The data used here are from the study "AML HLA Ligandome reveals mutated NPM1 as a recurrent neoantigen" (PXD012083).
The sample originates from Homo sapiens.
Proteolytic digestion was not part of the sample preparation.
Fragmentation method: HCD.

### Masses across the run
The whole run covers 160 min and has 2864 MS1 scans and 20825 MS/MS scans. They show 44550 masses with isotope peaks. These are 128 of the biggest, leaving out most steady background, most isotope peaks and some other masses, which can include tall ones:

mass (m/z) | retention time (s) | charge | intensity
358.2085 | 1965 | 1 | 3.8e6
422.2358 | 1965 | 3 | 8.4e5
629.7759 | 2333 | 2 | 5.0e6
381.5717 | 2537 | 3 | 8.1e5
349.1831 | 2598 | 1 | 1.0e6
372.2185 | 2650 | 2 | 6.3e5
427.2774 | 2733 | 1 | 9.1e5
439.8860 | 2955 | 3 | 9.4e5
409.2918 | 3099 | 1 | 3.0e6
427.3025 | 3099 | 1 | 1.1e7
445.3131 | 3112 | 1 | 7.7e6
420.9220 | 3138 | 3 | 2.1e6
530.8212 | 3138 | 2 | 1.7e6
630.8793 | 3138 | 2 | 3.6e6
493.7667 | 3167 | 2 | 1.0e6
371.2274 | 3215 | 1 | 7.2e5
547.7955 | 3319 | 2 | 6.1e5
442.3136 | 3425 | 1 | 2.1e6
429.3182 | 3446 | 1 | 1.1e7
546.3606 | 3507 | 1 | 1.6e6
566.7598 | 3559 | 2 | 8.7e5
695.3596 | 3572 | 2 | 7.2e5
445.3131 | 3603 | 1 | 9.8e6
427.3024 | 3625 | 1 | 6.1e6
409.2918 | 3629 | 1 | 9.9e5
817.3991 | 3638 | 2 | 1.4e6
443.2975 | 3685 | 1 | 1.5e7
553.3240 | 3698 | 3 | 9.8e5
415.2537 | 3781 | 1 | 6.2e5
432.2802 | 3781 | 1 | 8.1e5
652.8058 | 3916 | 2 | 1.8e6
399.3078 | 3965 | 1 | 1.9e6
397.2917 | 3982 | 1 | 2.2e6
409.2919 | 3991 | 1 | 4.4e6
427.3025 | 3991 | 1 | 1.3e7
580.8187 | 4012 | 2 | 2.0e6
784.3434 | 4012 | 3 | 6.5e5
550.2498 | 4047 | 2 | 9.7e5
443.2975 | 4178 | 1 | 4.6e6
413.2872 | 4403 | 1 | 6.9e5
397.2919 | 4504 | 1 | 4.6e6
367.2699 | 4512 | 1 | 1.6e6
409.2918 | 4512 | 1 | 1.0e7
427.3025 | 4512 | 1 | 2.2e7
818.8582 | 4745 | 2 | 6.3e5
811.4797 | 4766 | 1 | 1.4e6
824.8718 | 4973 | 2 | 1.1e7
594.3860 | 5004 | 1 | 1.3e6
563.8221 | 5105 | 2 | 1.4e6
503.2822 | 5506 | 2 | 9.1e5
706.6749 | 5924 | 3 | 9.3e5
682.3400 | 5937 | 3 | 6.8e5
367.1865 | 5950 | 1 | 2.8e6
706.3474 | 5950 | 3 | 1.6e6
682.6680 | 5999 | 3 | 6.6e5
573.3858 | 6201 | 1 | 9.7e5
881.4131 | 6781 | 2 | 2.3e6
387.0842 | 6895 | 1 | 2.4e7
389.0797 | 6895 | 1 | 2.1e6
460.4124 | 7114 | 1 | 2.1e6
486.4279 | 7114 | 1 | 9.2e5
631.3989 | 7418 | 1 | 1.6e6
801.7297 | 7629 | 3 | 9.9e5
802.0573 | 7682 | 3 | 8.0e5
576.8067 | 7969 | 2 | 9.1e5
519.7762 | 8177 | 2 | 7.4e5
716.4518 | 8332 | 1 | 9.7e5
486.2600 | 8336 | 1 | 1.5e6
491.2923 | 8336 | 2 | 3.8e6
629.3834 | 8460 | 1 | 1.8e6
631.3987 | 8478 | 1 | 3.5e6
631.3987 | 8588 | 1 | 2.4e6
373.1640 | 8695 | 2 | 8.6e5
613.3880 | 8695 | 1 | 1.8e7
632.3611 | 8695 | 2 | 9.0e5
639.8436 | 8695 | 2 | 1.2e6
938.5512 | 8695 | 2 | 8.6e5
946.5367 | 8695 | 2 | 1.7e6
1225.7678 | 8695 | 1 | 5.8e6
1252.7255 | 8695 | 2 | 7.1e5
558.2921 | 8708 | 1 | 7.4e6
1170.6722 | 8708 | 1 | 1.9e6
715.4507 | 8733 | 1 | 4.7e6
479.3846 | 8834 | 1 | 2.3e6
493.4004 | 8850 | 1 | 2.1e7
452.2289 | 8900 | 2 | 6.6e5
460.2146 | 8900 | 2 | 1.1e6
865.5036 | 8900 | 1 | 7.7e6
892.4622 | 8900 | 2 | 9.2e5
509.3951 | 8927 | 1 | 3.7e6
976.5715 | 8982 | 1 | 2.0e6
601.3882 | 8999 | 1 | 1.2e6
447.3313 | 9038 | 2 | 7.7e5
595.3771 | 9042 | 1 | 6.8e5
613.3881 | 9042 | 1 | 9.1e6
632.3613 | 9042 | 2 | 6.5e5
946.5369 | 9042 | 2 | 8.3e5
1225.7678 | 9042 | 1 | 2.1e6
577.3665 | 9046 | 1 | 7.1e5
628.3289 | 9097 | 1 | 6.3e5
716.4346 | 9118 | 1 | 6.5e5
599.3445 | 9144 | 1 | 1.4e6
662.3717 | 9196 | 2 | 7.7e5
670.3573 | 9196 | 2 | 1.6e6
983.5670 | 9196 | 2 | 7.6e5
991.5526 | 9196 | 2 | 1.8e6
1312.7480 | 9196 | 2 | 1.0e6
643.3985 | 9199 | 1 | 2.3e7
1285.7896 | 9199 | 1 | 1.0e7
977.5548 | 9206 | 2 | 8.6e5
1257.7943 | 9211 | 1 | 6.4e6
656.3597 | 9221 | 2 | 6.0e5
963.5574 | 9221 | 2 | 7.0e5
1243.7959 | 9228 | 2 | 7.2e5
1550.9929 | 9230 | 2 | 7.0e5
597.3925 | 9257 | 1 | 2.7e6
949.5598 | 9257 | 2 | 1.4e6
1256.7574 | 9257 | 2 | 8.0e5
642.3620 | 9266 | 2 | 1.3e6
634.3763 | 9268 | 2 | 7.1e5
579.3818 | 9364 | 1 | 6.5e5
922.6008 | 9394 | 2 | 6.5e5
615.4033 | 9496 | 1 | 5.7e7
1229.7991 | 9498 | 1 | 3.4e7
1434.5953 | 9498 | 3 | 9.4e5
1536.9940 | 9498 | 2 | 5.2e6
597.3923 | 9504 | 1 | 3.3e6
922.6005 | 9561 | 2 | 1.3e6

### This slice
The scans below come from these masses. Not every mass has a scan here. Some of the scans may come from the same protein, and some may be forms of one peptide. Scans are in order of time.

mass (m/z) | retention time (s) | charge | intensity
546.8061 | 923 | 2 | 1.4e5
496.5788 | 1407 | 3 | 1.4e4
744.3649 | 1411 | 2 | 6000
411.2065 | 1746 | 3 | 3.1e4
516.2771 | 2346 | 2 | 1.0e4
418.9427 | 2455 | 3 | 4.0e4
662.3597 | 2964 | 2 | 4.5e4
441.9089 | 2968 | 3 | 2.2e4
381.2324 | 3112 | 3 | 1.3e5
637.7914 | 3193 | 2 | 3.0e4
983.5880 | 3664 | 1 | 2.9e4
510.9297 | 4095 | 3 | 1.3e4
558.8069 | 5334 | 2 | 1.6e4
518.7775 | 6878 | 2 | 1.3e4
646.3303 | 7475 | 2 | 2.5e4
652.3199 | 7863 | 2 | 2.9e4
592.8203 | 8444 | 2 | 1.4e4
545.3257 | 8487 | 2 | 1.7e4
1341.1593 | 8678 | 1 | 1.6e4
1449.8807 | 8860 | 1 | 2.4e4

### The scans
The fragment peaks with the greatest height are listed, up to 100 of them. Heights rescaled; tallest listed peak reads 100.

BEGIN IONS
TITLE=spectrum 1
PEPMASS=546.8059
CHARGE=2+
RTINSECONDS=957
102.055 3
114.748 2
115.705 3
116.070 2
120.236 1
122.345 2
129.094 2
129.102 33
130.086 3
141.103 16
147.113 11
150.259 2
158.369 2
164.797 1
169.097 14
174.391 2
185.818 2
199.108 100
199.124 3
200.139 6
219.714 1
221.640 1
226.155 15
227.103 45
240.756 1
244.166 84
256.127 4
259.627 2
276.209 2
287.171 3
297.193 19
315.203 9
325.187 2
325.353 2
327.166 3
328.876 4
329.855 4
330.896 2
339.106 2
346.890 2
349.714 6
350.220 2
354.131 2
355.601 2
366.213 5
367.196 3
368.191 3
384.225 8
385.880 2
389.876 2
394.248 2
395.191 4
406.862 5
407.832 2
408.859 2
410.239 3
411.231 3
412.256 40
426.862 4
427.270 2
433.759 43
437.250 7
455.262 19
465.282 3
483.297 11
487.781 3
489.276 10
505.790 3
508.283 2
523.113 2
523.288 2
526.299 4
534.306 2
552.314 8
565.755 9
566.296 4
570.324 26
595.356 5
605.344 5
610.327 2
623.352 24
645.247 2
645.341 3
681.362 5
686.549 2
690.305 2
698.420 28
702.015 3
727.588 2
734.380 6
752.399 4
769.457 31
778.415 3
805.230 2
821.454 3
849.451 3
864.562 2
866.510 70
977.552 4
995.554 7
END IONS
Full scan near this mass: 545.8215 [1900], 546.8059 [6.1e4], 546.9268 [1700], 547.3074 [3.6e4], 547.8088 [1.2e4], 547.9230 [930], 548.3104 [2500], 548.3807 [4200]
Peptide: PEPAKSAPAPK
How sure: very strong, 99%
Source protein: Histone H2B type 1-K (H2BC12, O60814) (or a close relative)
Assigned peaks:
a2	199.108
y2	244.166
y9	866.510
b2	227.103
y9 2+	433.759
y4	412.256
y1-H2O	129.102
y8	769.457
y7	698.420
y6	570.324
int PAKSA	455.262
y3-H2O	297.193
int PA-CO	141.103
y2-H2O	226.155
int PA	169.097
y1	147.113
y5	483.297
y10-H2O 2+	489.276
y3	315.203
y6-H2O	552.314
int PAKS	384.225
y10	995.554
y7 2+	349.714
int AK	200.139
b7	681.362
b4	395.191
y10-H2O	977.552
int SAPA	327.166
b9	849.451
immonium E	102.055
int AKS	287.171
a9	821.454
a4	367.196
b8	778.415
y1-NH3	130.086
b6	610.327
y4-H2O	394.248
b5	523.288

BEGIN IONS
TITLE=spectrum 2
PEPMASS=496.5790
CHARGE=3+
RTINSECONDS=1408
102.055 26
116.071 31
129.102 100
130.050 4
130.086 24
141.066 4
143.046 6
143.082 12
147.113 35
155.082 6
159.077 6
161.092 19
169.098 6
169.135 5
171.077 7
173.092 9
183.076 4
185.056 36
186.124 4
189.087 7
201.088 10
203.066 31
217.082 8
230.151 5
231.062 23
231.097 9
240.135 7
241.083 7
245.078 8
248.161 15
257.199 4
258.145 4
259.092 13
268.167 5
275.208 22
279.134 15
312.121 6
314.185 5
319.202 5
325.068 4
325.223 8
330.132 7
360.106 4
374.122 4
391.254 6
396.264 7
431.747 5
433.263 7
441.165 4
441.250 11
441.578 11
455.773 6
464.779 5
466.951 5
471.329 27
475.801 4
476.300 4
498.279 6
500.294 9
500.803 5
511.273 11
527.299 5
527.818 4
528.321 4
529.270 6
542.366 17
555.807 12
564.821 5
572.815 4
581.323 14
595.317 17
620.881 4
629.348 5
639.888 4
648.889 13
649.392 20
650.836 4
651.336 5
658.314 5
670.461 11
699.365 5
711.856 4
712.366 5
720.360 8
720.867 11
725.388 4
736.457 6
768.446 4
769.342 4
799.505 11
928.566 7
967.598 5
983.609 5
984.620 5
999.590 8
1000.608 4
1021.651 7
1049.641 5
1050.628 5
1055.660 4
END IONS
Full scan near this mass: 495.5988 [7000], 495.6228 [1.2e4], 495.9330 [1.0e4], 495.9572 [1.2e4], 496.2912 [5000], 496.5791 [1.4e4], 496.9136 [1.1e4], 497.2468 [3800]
Peptide: DDEEAEEKAPVKK
How sure: very strong, 99%
Source protein: Nucleophosmin (NPM1, P06748)
Assigned peaks:
y1-H2O	129.102
y1	147.113
a2	203.066
y4	471.329
immonium E	102.055
y1-NH3	130.086
b2	231.062
y2	275.208
y5	542.366
y10-H2O 2+	555.807
y7	799.505
y6	670.461
y9 2+	500.294
int PVK	325.223
y9	999.590
int KAPV	396.264
int EEA	330.132
int EEA-H2O	312.121
y7-H2O 2+	391.254
y8-H2O 2+	455.773
int APV	268.167
y10 2+	564.821
y8 2+	464.779
b3	360.106
int DEE	374.122
y2-H2O	257.199

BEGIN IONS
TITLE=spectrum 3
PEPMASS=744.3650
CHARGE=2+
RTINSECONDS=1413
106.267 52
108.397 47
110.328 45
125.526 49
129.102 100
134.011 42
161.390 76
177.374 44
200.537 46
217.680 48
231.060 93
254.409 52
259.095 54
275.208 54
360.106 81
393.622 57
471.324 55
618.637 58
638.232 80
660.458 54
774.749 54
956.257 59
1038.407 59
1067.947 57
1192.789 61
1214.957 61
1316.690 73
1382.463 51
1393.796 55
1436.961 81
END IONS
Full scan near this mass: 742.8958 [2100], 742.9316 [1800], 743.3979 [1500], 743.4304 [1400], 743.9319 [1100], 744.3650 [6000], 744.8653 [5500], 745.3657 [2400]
The same neutral mass as scan 2, in a different charge state and at about the same time. Recurring here: that scan's b2, b3, y2 and y4.
Peptide: DDEEAEEKAPVKK
How sure: strong, 90%
Source protein: Nucleophosmin (NPM1, P06748)
Assigned peaks:
y1-H2O	129.102
b2	231.060
b3	360.106
y4	471.324
y2	275.208

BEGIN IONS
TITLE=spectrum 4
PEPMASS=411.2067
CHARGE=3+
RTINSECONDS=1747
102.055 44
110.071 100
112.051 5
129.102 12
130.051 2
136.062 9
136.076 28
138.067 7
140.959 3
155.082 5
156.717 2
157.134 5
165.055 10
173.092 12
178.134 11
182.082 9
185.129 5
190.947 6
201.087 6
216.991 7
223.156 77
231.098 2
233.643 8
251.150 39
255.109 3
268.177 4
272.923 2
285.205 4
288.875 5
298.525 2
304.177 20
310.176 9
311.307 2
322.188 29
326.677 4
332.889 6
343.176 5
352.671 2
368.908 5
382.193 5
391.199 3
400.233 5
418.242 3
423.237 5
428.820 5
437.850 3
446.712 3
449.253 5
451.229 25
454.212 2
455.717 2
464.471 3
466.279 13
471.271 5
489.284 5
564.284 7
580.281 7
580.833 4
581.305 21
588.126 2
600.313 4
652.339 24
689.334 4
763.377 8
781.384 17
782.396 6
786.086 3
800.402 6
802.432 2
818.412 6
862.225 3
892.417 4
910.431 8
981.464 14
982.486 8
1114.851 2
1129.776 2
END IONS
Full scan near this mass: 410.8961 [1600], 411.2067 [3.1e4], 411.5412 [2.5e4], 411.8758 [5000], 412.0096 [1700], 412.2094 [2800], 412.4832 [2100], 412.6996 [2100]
Peptide: HIAEEADRKY
How sure: very strong, 99%
Source protein: Tropomyosin alpha-3 chain (TPM3, P06753) (or a close relative)
Assigned peaks:
immonium H	110.071
a2	223.156
immonium E	102.055
b2	251.150
b3	322.188
immonium Y	136.076
b4	451.229
y5	652.339
y4	581.305
b3-H2O	304.177
y6	781.384
y8	981.464
y3	466.279
int AE-CO	173.092
y2	310.176
y1	182.082
y6-H2O	763.377
y7	910.431
y3 2+	233.643
y4-NH3	564.284
b5	580.281
int AE	201.087
y3-NH3	449.253
int ADRK	471.271
int IA-CO	157.134
int IA	185.129
y6-H2O 2+	382.193
int DRK	400.233
a4	423.237
int RK	285.205
y7-H2O	892.417
y5 2+	326.677
y7-H2O 2+	446.712
y6 2+	391.199
y7 2+	455.717

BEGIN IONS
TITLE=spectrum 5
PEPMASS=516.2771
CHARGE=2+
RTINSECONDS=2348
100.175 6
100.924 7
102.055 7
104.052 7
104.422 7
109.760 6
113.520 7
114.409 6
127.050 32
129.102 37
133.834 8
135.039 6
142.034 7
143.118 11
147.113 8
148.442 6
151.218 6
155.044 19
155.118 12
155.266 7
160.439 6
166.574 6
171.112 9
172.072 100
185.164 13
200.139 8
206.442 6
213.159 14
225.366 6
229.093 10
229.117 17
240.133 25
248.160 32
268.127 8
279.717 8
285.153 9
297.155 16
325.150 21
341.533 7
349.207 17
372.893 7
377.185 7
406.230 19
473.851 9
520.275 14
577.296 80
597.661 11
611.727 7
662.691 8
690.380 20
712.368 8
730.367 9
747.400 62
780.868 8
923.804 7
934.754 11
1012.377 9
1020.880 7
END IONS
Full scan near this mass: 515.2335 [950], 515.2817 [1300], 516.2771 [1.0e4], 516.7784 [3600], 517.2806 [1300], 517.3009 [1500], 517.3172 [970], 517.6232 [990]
Peptide: GNLGIGNGTTK
How sure: very strong, 99%
Source protein: Phosphatidylinositol-binding clathrin assembly protein (PICALM, Q13492)
Assigned peaks:
b2	172.072
y6	577.296
y8	747.400
y1-H2O	129.102
y2	248.160
b4-NH3	325.150
y7	690.380
y4	406.230
b2-NH3	155.044
y3	349.207
y5	520.275
int LG-CO	143.118
int GNG	229.093
y8-NH3	730.367
b3	285.153
int LG	171.112
b3-NH3	268.127
y1	147.113

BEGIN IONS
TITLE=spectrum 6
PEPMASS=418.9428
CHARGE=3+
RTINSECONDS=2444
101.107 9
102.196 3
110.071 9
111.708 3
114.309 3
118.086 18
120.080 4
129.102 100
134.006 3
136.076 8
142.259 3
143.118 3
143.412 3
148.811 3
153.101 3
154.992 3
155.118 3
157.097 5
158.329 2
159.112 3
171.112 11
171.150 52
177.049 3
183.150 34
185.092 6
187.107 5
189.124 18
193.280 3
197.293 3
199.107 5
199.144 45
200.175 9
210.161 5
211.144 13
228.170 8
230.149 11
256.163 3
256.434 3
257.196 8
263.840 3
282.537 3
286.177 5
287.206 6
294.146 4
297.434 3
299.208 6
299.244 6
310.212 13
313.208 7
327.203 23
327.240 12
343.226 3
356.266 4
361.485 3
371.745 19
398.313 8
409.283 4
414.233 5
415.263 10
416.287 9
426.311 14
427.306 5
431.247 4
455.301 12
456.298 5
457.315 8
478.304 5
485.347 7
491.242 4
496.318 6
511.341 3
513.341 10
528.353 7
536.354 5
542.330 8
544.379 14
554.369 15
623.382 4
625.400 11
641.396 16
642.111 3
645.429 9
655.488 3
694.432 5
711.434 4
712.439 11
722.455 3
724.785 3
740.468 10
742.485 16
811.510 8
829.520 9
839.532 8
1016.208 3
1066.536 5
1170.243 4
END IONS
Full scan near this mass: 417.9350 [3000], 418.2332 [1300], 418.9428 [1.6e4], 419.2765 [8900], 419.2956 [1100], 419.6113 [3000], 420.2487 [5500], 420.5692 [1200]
Peptide: KVVVSPTKKVAV
How sure: very strong, 99%
Source protein: Nucleolin (NCL, P19338)
Assigned peaks:
int PTK	327.203
y7 2+	371.745
y1	118.086
y2	189.124
y7	742.485
int PTKKV	554.369
y5	544.379
b4	426.311
b2-NH3	211.144
b3-NH3	310.212
b3	327.240
int PTKK	455.301
int PTKKVA	625.400
y2-H2O	171.112
b5	513.341
y8 2+	415.263
y4	416.287
a2	200.175
a1	101.107
y8	829.520
y6	645.429
y8-H2O	811.510
int TKKV	457.315
b2	228.170
b8	839.532
a4	398.313
a5	485.347
a3	299.244
int KVA	299.208
b5-NH3	496.318
int KKVA	427.306
int VVS	286.177
int SPTK	414.233
b2-H2O	210.161
b7	711.434
int KKV	356.266
b4-NH3	409.283
b3-H2O 2+	155.118

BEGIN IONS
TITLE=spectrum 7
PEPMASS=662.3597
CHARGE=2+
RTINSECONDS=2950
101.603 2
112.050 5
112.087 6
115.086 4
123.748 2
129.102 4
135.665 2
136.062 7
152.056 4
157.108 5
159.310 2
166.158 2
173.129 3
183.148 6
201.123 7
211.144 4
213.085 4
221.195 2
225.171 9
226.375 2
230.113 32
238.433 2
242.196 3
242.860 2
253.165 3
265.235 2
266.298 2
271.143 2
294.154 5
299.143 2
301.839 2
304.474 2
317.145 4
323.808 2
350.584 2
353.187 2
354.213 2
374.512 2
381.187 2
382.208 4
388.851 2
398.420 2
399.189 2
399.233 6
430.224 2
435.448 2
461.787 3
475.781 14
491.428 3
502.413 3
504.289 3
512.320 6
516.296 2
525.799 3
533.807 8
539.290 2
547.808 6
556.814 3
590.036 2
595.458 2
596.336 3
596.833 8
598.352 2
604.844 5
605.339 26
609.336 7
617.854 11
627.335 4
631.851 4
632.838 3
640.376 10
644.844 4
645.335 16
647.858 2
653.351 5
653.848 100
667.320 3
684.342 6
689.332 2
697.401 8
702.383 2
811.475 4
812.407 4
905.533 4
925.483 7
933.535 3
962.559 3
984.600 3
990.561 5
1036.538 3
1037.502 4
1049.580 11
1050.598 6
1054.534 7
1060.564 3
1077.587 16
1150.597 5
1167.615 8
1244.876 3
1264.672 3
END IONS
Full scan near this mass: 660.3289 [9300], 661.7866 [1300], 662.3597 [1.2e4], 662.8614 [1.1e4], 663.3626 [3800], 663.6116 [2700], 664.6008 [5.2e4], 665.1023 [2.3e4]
Peptide: RLELQGPRGSPN
How sure: very strong, 99%
Source protein: Nucleolin (NCL, P19338)
Assigned peaks:
parent-NH3 2+	653.848
y2	230.113
b10-NH3	1077.587
b8 2+	475.781
b5	640.376
b6	697.401
y11	1167.615
y9	925.483
y10	1054.534
immonium R-NH3	112.087
b3	399.233
b10 2+	547.808
y7	684.342
b4	512.320
parent-H2O 2+	653.351
b9-NH3	990.561
y11-NH3	1150.597
b3-NH3	382.208
y8	812.407
y2-NH3	213.085
y10-NH3	1037.502
y3	317.145
b2-NH3	253.165
a2	242.196
b9 2+	504.289
b8-NH3	933.535
b11 2+	596.336
y7-NH3	667.320
b10-NH3 2+	539.290

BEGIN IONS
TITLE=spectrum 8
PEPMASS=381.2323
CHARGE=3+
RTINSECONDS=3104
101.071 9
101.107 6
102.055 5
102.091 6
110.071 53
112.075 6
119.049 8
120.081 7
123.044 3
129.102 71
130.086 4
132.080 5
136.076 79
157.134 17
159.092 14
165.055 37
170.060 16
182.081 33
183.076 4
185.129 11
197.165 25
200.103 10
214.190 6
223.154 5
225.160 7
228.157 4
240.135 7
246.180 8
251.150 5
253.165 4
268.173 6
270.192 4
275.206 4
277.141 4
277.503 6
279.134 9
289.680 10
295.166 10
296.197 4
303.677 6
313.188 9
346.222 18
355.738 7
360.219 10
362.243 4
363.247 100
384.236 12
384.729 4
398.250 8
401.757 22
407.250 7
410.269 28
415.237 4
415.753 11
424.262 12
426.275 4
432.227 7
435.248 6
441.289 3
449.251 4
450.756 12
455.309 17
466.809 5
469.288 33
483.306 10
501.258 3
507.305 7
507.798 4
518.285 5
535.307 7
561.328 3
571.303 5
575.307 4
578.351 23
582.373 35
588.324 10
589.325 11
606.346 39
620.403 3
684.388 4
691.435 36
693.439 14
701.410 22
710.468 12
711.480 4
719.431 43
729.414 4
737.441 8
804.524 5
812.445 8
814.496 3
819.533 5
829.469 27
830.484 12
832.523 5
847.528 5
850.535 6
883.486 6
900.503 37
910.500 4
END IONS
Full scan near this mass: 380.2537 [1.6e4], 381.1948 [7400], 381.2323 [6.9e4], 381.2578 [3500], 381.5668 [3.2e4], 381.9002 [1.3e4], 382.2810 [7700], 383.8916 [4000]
Peptide: KLAQIRHIY
How sure: very strong, 99%
Source protein: Pre-B-cell leukemia transcription factor 2 (PBX2, P40425)
Assigned peaks:
immonium Y	136.076
immonium H	110.071
y7	900.503
y1	182.081
int AQIR	469.288
y6	829.469
y5	701.410
b6-NH3	693.439
y7 2+	450.756
b6	710.468
b7-NH3 2+	415.753
y4	588.324
y2	295.166
immonium Q	101.071
int LAQ	313.188
y6-NH3	812.445
int QIR	398.250
int QIRH	535.307
b2-NH3	225.160
y3	432.227
int IRH	407.250
b6 2+	355.738
y7-NH3	883.486
a1	101.107
a2	214.190
a7	819.533
b7	847.528
y4-NH3	571.303
y5-NH3	684.388
int LAQI	426.275
b3-NH3	296.197
y6 2+	415.237

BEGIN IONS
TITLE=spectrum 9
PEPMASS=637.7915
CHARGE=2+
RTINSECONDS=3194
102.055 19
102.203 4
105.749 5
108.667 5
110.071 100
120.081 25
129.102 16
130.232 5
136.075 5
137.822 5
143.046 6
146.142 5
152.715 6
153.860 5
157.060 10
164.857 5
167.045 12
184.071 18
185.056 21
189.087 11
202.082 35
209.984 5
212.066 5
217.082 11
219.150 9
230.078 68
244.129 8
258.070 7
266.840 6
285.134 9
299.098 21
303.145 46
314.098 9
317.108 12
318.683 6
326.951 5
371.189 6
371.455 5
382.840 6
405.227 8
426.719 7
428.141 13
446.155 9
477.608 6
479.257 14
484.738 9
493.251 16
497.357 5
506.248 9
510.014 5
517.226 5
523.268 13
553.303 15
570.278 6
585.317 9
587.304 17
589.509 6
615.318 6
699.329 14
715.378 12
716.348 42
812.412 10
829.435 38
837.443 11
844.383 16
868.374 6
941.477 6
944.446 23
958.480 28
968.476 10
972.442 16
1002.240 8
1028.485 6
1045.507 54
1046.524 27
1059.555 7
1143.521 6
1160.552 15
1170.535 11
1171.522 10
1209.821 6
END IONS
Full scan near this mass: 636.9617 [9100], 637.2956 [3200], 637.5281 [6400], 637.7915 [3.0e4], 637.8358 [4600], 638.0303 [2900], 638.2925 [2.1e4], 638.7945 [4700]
Peptide: NDSEIERQHF
How sure: very strong, 99%
Source protein: Oxysterol-binding protein-related protein 8 (OSBPL8, Q9BZF1)
Assigned peaks:
immonium H	110.071
b2	230.078
y8	1045.507
y2	303.145
y5	716.348
y6	829.435
a2	202.082
y7	958.480
immonium F	120.081
a8	944.446
b3-H2O	299.098
immonium E	102.055
y4	587.304
b8	972.442
b7	844.383
y9	1160.552
y5-NH3	699.329
b4-H2O	428.141
b3	317.108
int SE-CO	189.087
int SE	217.082
y6-NH3	812.412
b4	446.155
y2-H2O	285.134
y8-NH3	1028.485
y9-NH3	1143.521
y4-NH3	570.278
b2-H2O	212.066

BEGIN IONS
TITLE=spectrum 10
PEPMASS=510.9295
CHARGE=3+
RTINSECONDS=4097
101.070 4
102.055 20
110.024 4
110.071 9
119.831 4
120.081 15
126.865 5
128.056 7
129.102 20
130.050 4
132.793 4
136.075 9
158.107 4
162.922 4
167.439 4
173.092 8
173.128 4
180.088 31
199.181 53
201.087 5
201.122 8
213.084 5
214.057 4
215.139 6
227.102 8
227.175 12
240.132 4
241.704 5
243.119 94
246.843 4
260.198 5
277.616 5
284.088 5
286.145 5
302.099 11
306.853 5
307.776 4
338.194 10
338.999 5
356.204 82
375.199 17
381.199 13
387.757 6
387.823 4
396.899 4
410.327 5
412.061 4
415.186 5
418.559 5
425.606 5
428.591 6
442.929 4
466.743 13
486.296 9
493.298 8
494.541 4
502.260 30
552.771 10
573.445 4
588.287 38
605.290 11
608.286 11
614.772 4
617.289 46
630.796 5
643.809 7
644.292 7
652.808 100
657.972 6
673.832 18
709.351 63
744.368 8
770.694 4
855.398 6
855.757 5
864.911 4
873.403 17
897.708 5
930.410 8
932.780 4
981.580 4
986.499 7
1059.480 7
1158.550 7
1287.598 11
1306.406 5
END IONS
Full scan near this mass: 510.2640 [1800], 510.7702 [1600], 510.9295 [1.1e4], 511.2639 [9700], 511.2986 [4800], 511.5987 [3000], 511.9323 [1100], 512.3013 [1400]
Peptide: IIEGDLERTEERA
How sure: very strong, 98%
Source protein: Tropomyosin alpha-3 chain (TPM3, P06753)
Assigned peaks:
y11 2+	652.808
y12 2+	709.351
a2	199.181
y10 2+	588.287
y8 2+	502.260
immonium E	102.055
y7-NH3	873.403
y3	375.199
y6 2+	381.199
b2	227.175
int EGD	302.099
y5	605.290
y6-NH3	744.368
y8-NH3	986.499
y11-H2O 2+	643.809
y11-NH3 2+	644.292
y10-NH3	1158.550
int EGD-H2O	284.088
int IEGD	415.186

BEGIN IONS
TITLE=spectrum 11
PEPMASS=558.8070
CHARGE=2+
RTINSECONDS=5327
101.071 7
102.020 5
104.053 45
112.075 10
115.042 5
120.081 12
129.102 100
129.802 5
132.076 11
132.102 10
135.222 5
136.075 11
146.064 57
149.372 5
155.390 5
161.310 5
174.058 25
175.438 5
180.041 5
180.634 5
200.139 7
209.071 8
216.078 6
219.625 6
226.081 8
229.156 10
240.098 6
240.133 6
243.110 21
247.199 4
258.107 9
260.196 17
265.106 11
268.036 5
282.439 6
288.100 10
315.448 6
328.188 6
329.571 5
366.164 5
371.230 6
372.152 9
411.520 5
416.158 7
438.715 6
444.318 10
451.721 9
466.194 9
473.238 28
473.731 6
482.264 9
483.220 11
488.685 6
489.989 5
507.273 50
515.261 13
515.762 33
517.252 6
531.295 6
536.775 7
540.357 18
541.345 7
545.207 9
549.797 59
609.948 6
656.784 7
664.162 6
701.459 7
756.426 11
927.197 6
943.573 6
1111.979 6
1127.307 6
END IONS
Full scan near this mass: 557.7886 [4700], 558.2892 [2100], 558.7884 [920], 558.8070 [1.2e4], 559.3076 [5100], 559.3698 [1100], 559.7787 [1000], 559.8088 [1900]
Peptide: (ac)-MNQEKLAKL
How sure: very strong, 99%
Source protein: Transcription factor BTF3 (BTF3, P20290) (or a close relative)
Assigned peaks:
parent-H2O 2+	549.797
a1	146.064
immonium M	104.053
b1	174.058
y2	260.196
y1	132.102
b2	288.100
y4	444.318
int NQE	372.152
b4	545.207
y6	701.459
immonium Q	101.071
b3	416.158
int EKL	371.230
y8	943.573

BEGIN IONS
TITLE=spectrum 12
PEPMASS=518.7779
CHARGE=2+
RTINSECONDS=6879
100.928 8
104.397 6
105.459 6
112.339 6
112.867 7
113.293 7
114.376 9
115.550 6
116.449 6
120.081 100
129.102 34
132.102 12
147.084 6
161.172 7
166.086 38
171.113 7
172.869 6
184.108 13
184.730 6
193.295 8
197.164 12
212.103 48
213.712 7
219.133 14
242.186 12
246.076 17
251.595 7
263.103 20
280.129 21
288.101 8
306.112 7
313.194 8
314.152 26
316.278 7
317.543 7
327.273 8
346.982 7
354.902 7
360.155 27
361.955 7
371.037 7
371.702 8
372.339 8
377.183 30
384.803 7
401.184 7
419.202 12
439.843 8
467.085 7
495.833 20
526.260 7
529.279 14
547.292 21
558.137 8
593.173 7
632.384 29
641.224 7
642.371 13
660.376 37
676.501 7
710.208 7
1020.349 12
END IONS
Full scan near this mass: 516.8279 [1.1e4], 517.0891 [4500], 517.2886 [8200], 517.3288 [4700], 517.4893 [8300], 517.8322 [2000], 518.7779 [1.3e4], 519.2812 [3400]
Peptide: KLMSSLPNF
How sure: very strong, 99%
Source protein: KH domain-containing RNA-binding protein QKI (QKI, Q96PU8)
Assigned peaks:
immonium F	120.081
y1	166.086
b6	660.376
y3	377.183
a6	632.384
y3-NH3	360.155
y2	280.129
b5	547.292
y2-NH3	263.103
b5-H2O	529.279
b6-H2O	642.371
b2	242.186
int MSS-H2O	288.101
int MSS	306.112

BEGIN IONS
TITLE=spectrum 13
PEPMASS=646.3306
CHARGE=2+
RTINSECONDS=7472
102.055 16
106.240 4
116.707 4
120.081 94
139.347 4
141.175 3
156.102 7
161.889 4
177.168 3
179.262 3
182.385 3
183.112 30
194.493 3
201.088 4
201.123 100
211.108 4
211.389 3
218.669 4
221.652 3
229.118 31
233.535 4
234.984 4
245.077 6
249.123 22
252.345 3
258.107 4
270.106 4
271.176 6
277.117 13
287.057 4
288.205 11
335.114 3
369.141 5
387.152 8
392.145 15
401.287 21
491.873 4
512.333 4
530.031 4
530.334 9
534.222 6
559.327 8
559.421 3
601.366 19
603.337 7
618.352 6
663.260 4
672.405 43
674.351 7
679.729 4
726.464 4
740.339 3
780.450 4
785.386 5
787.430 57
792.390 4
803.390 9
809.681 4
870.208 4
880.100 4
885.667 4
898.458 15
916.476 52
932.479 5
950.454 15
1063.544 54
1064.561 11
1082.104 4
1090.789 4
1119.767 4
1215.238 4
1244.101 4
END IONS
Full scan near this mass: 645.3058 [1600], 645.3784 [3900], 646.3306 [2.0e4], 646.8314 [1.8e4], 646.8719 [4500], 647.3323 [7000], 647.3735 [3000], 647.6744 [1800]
Peptide: EVFEDAAEIRL
How sure: very strong, 99%
Source protein: Nucleolin (NCL, P19338)
Assigned peaks:
a2	201.123
immonium F	120.081
y7	787.430
y9	1063.544
y8	916.476
y6	672.405
b2	229.118
int FE-CO	249.123
y3	401.287
y5	601.366
a1	102.055
y8-H2O	898.458
int FED	392.145
int FE	277.117
y2	288.205
y4	530.334
int EDAA	387.152
int ED	245.077
y2-NH3	271.176
b2-H2O	211.108
int AE	201.088
int DAA	258.107

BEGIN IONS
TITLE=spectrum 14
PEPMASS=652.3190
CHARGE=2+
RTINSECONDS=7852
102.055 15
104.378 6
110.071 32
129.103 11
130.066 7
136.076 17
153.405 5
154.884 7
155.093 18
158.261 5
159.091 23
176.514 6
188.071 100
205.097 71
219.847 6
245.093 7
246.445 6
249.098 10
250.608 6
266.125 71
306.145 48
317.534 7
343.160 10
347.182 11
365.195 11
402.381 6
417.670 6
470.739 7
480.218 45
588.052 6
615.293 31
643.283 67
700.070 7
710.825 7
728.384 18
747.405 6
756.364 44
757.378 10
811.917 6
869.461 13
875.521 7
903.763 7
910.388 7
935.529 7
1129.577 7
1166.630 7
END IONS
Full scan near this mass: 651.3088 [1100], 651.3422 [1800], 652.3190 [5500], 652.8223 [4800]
Peptide: HQVDYILETW
How sure: very strong, 99%
Source protein: SEC14-like protein 1 (SEC14L1, Q92503)
Assigned peaks:
y1	205.097
b2	266.125
b5	643.283
y2	306.145
b4	480.218
b6	756.364
immonium H	110.071
a5	615.293
immonium W	159.091
immonium Y	136.076
immonium E	102.055
b7	869.461
b3-H2O	347.182
b3	365.195
b2-NH3	249.098
int QVD	343.160

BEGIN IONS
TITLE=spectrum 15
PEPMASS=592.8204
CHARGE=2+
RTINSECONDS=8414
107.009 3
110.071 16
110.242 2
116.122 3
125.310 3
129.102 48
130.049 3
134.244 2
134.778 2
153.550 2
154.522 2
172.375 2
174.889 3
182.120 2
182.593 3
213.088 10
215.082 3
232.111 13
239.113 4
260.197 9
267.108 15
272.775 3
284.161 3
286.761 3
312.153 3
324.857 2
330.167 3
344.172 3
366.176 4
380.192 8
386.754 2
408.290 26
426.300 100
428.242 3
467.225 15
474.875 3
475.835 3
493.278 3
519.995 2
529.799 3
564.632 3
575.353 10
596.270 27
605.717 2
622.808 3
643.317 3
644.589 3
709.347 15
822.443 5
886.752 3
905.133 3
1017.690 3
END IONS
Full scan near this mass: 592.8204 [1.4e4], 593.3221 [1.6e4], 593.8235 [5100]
Peptide: (ac)-STVHEILCKL
How sure: very strong, 99%
Source protein: Annexin A2 (ANXA2, P07355) (or a close relative)
Assigned peaks:
b5	596.270
immonium H	110.071
b6	709.347
b4	467.225
b2-H2O	213.088
y2	260.197
int HEI	380.192
b7	822.443
int VHE	366.176
int HEIL	493.278
b3	330.167
b1	130.049
b3-H2O	312.153
y7 2+	428.242

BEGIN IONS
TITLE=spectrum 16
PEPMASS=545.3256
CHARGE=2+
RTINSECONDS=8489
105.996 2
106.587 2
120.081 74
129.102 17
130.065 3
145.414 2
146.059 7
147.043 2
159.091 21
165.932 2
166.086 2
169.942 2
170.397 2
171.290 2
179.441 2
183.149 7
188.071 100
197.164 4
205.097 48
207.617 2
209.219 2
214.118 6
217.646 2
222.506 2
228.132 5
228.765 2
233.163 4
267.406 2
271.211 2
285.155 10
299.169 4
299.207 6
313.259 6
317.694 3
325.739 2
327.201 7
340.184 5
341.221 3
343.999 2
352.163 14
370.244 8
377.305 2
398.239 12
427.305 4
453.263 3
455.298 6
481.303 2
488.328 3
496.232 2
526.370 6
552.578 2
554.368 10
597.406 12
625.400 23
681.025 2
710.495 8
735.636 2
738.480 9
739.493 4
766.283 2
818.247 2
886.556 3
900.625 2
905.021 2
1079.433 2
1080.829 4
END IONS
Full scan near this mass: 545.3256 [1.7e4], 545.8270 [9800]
Peptide: KVLGGVALFW
How sure: very strong, 99%
Source protein: Small integral membrane protein 1 (SMIM1, B2RUZ4)
Assigned peaks:
immonium F	120.081
y1	205.097
b7	625.400
immonium W	159.091
y2	352.163
a7	597.406
int GGVA	285.155
b6	554.368
b8	738.480
a8	710.495
int VLGG	327.201
a6	526.370
a3	313.259
int GGV	214.118
b5	455.298
int LGG	228.132

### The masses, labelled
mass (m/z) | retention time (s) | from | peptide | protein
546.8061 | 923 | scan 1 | PEPAKSAPAPK | H2BC12 (or a close relative)
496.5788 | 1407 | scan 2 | DDEEAEEKAPVKK | NPM1
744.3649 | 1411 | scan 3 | DDEEAEEKAPVKK | NPM1
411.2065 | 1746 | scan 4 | HIAEEADRKY | TPM3 (or a close relative)
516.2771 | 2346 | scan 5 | GNLGIGNGTTK | PICALM
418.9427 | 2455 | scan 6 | KVVVSPTKKVAV | NCL
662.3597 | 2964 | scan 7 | RLELQGPRGSPN | NCL
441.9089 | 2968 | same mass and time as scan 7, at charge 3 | RLELQGPRGSPN | NCL
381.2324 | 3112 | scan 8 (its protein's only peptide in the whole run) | KLAQIRHIY | PBX2 (rests on one peptide)
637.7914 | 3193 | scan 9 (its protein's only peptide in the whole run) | NDSEIERQHF | OSBPL8 (rests on one peptide)
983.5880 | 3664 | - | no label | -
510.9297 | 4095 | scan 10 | IIEGDLERTEERA | TPM3
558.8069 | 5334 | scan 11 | (ac)-MNQEKLAKL | BTF3 (or a close relative)
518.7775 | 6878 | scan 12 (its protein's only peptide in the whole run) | KLMSSLPNF | QKI (rests on one peptide)
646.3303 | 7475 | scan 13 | EVFEDAAEIRL | NCL
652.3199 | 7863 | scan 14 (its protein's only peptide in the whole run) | HQVDYILETW | SEC14L1 (rests on one peptide)
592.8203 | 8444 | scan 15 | (ac)-STVHEILCKL | ANXA2 (or a close relative)
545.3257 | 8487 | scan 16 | KVLGGVALFW | SMIM1
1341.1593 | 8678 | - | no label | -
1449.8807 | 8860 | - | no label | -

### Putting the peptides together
- Scans 4 and 10: 2 peptides of Tropomyosin alpha-3 chain (TPM3, P06753). These scans cover residues 154-163 and 172-184 of its 285 residues. 1 of the peptides could also come from a close relative.
- Scans 6, 7 and 13: 3 peptides of Nucleolin (NCL, P19338). These scans cover residues 63-74, 411-421 and 554-565 of its 710 residues.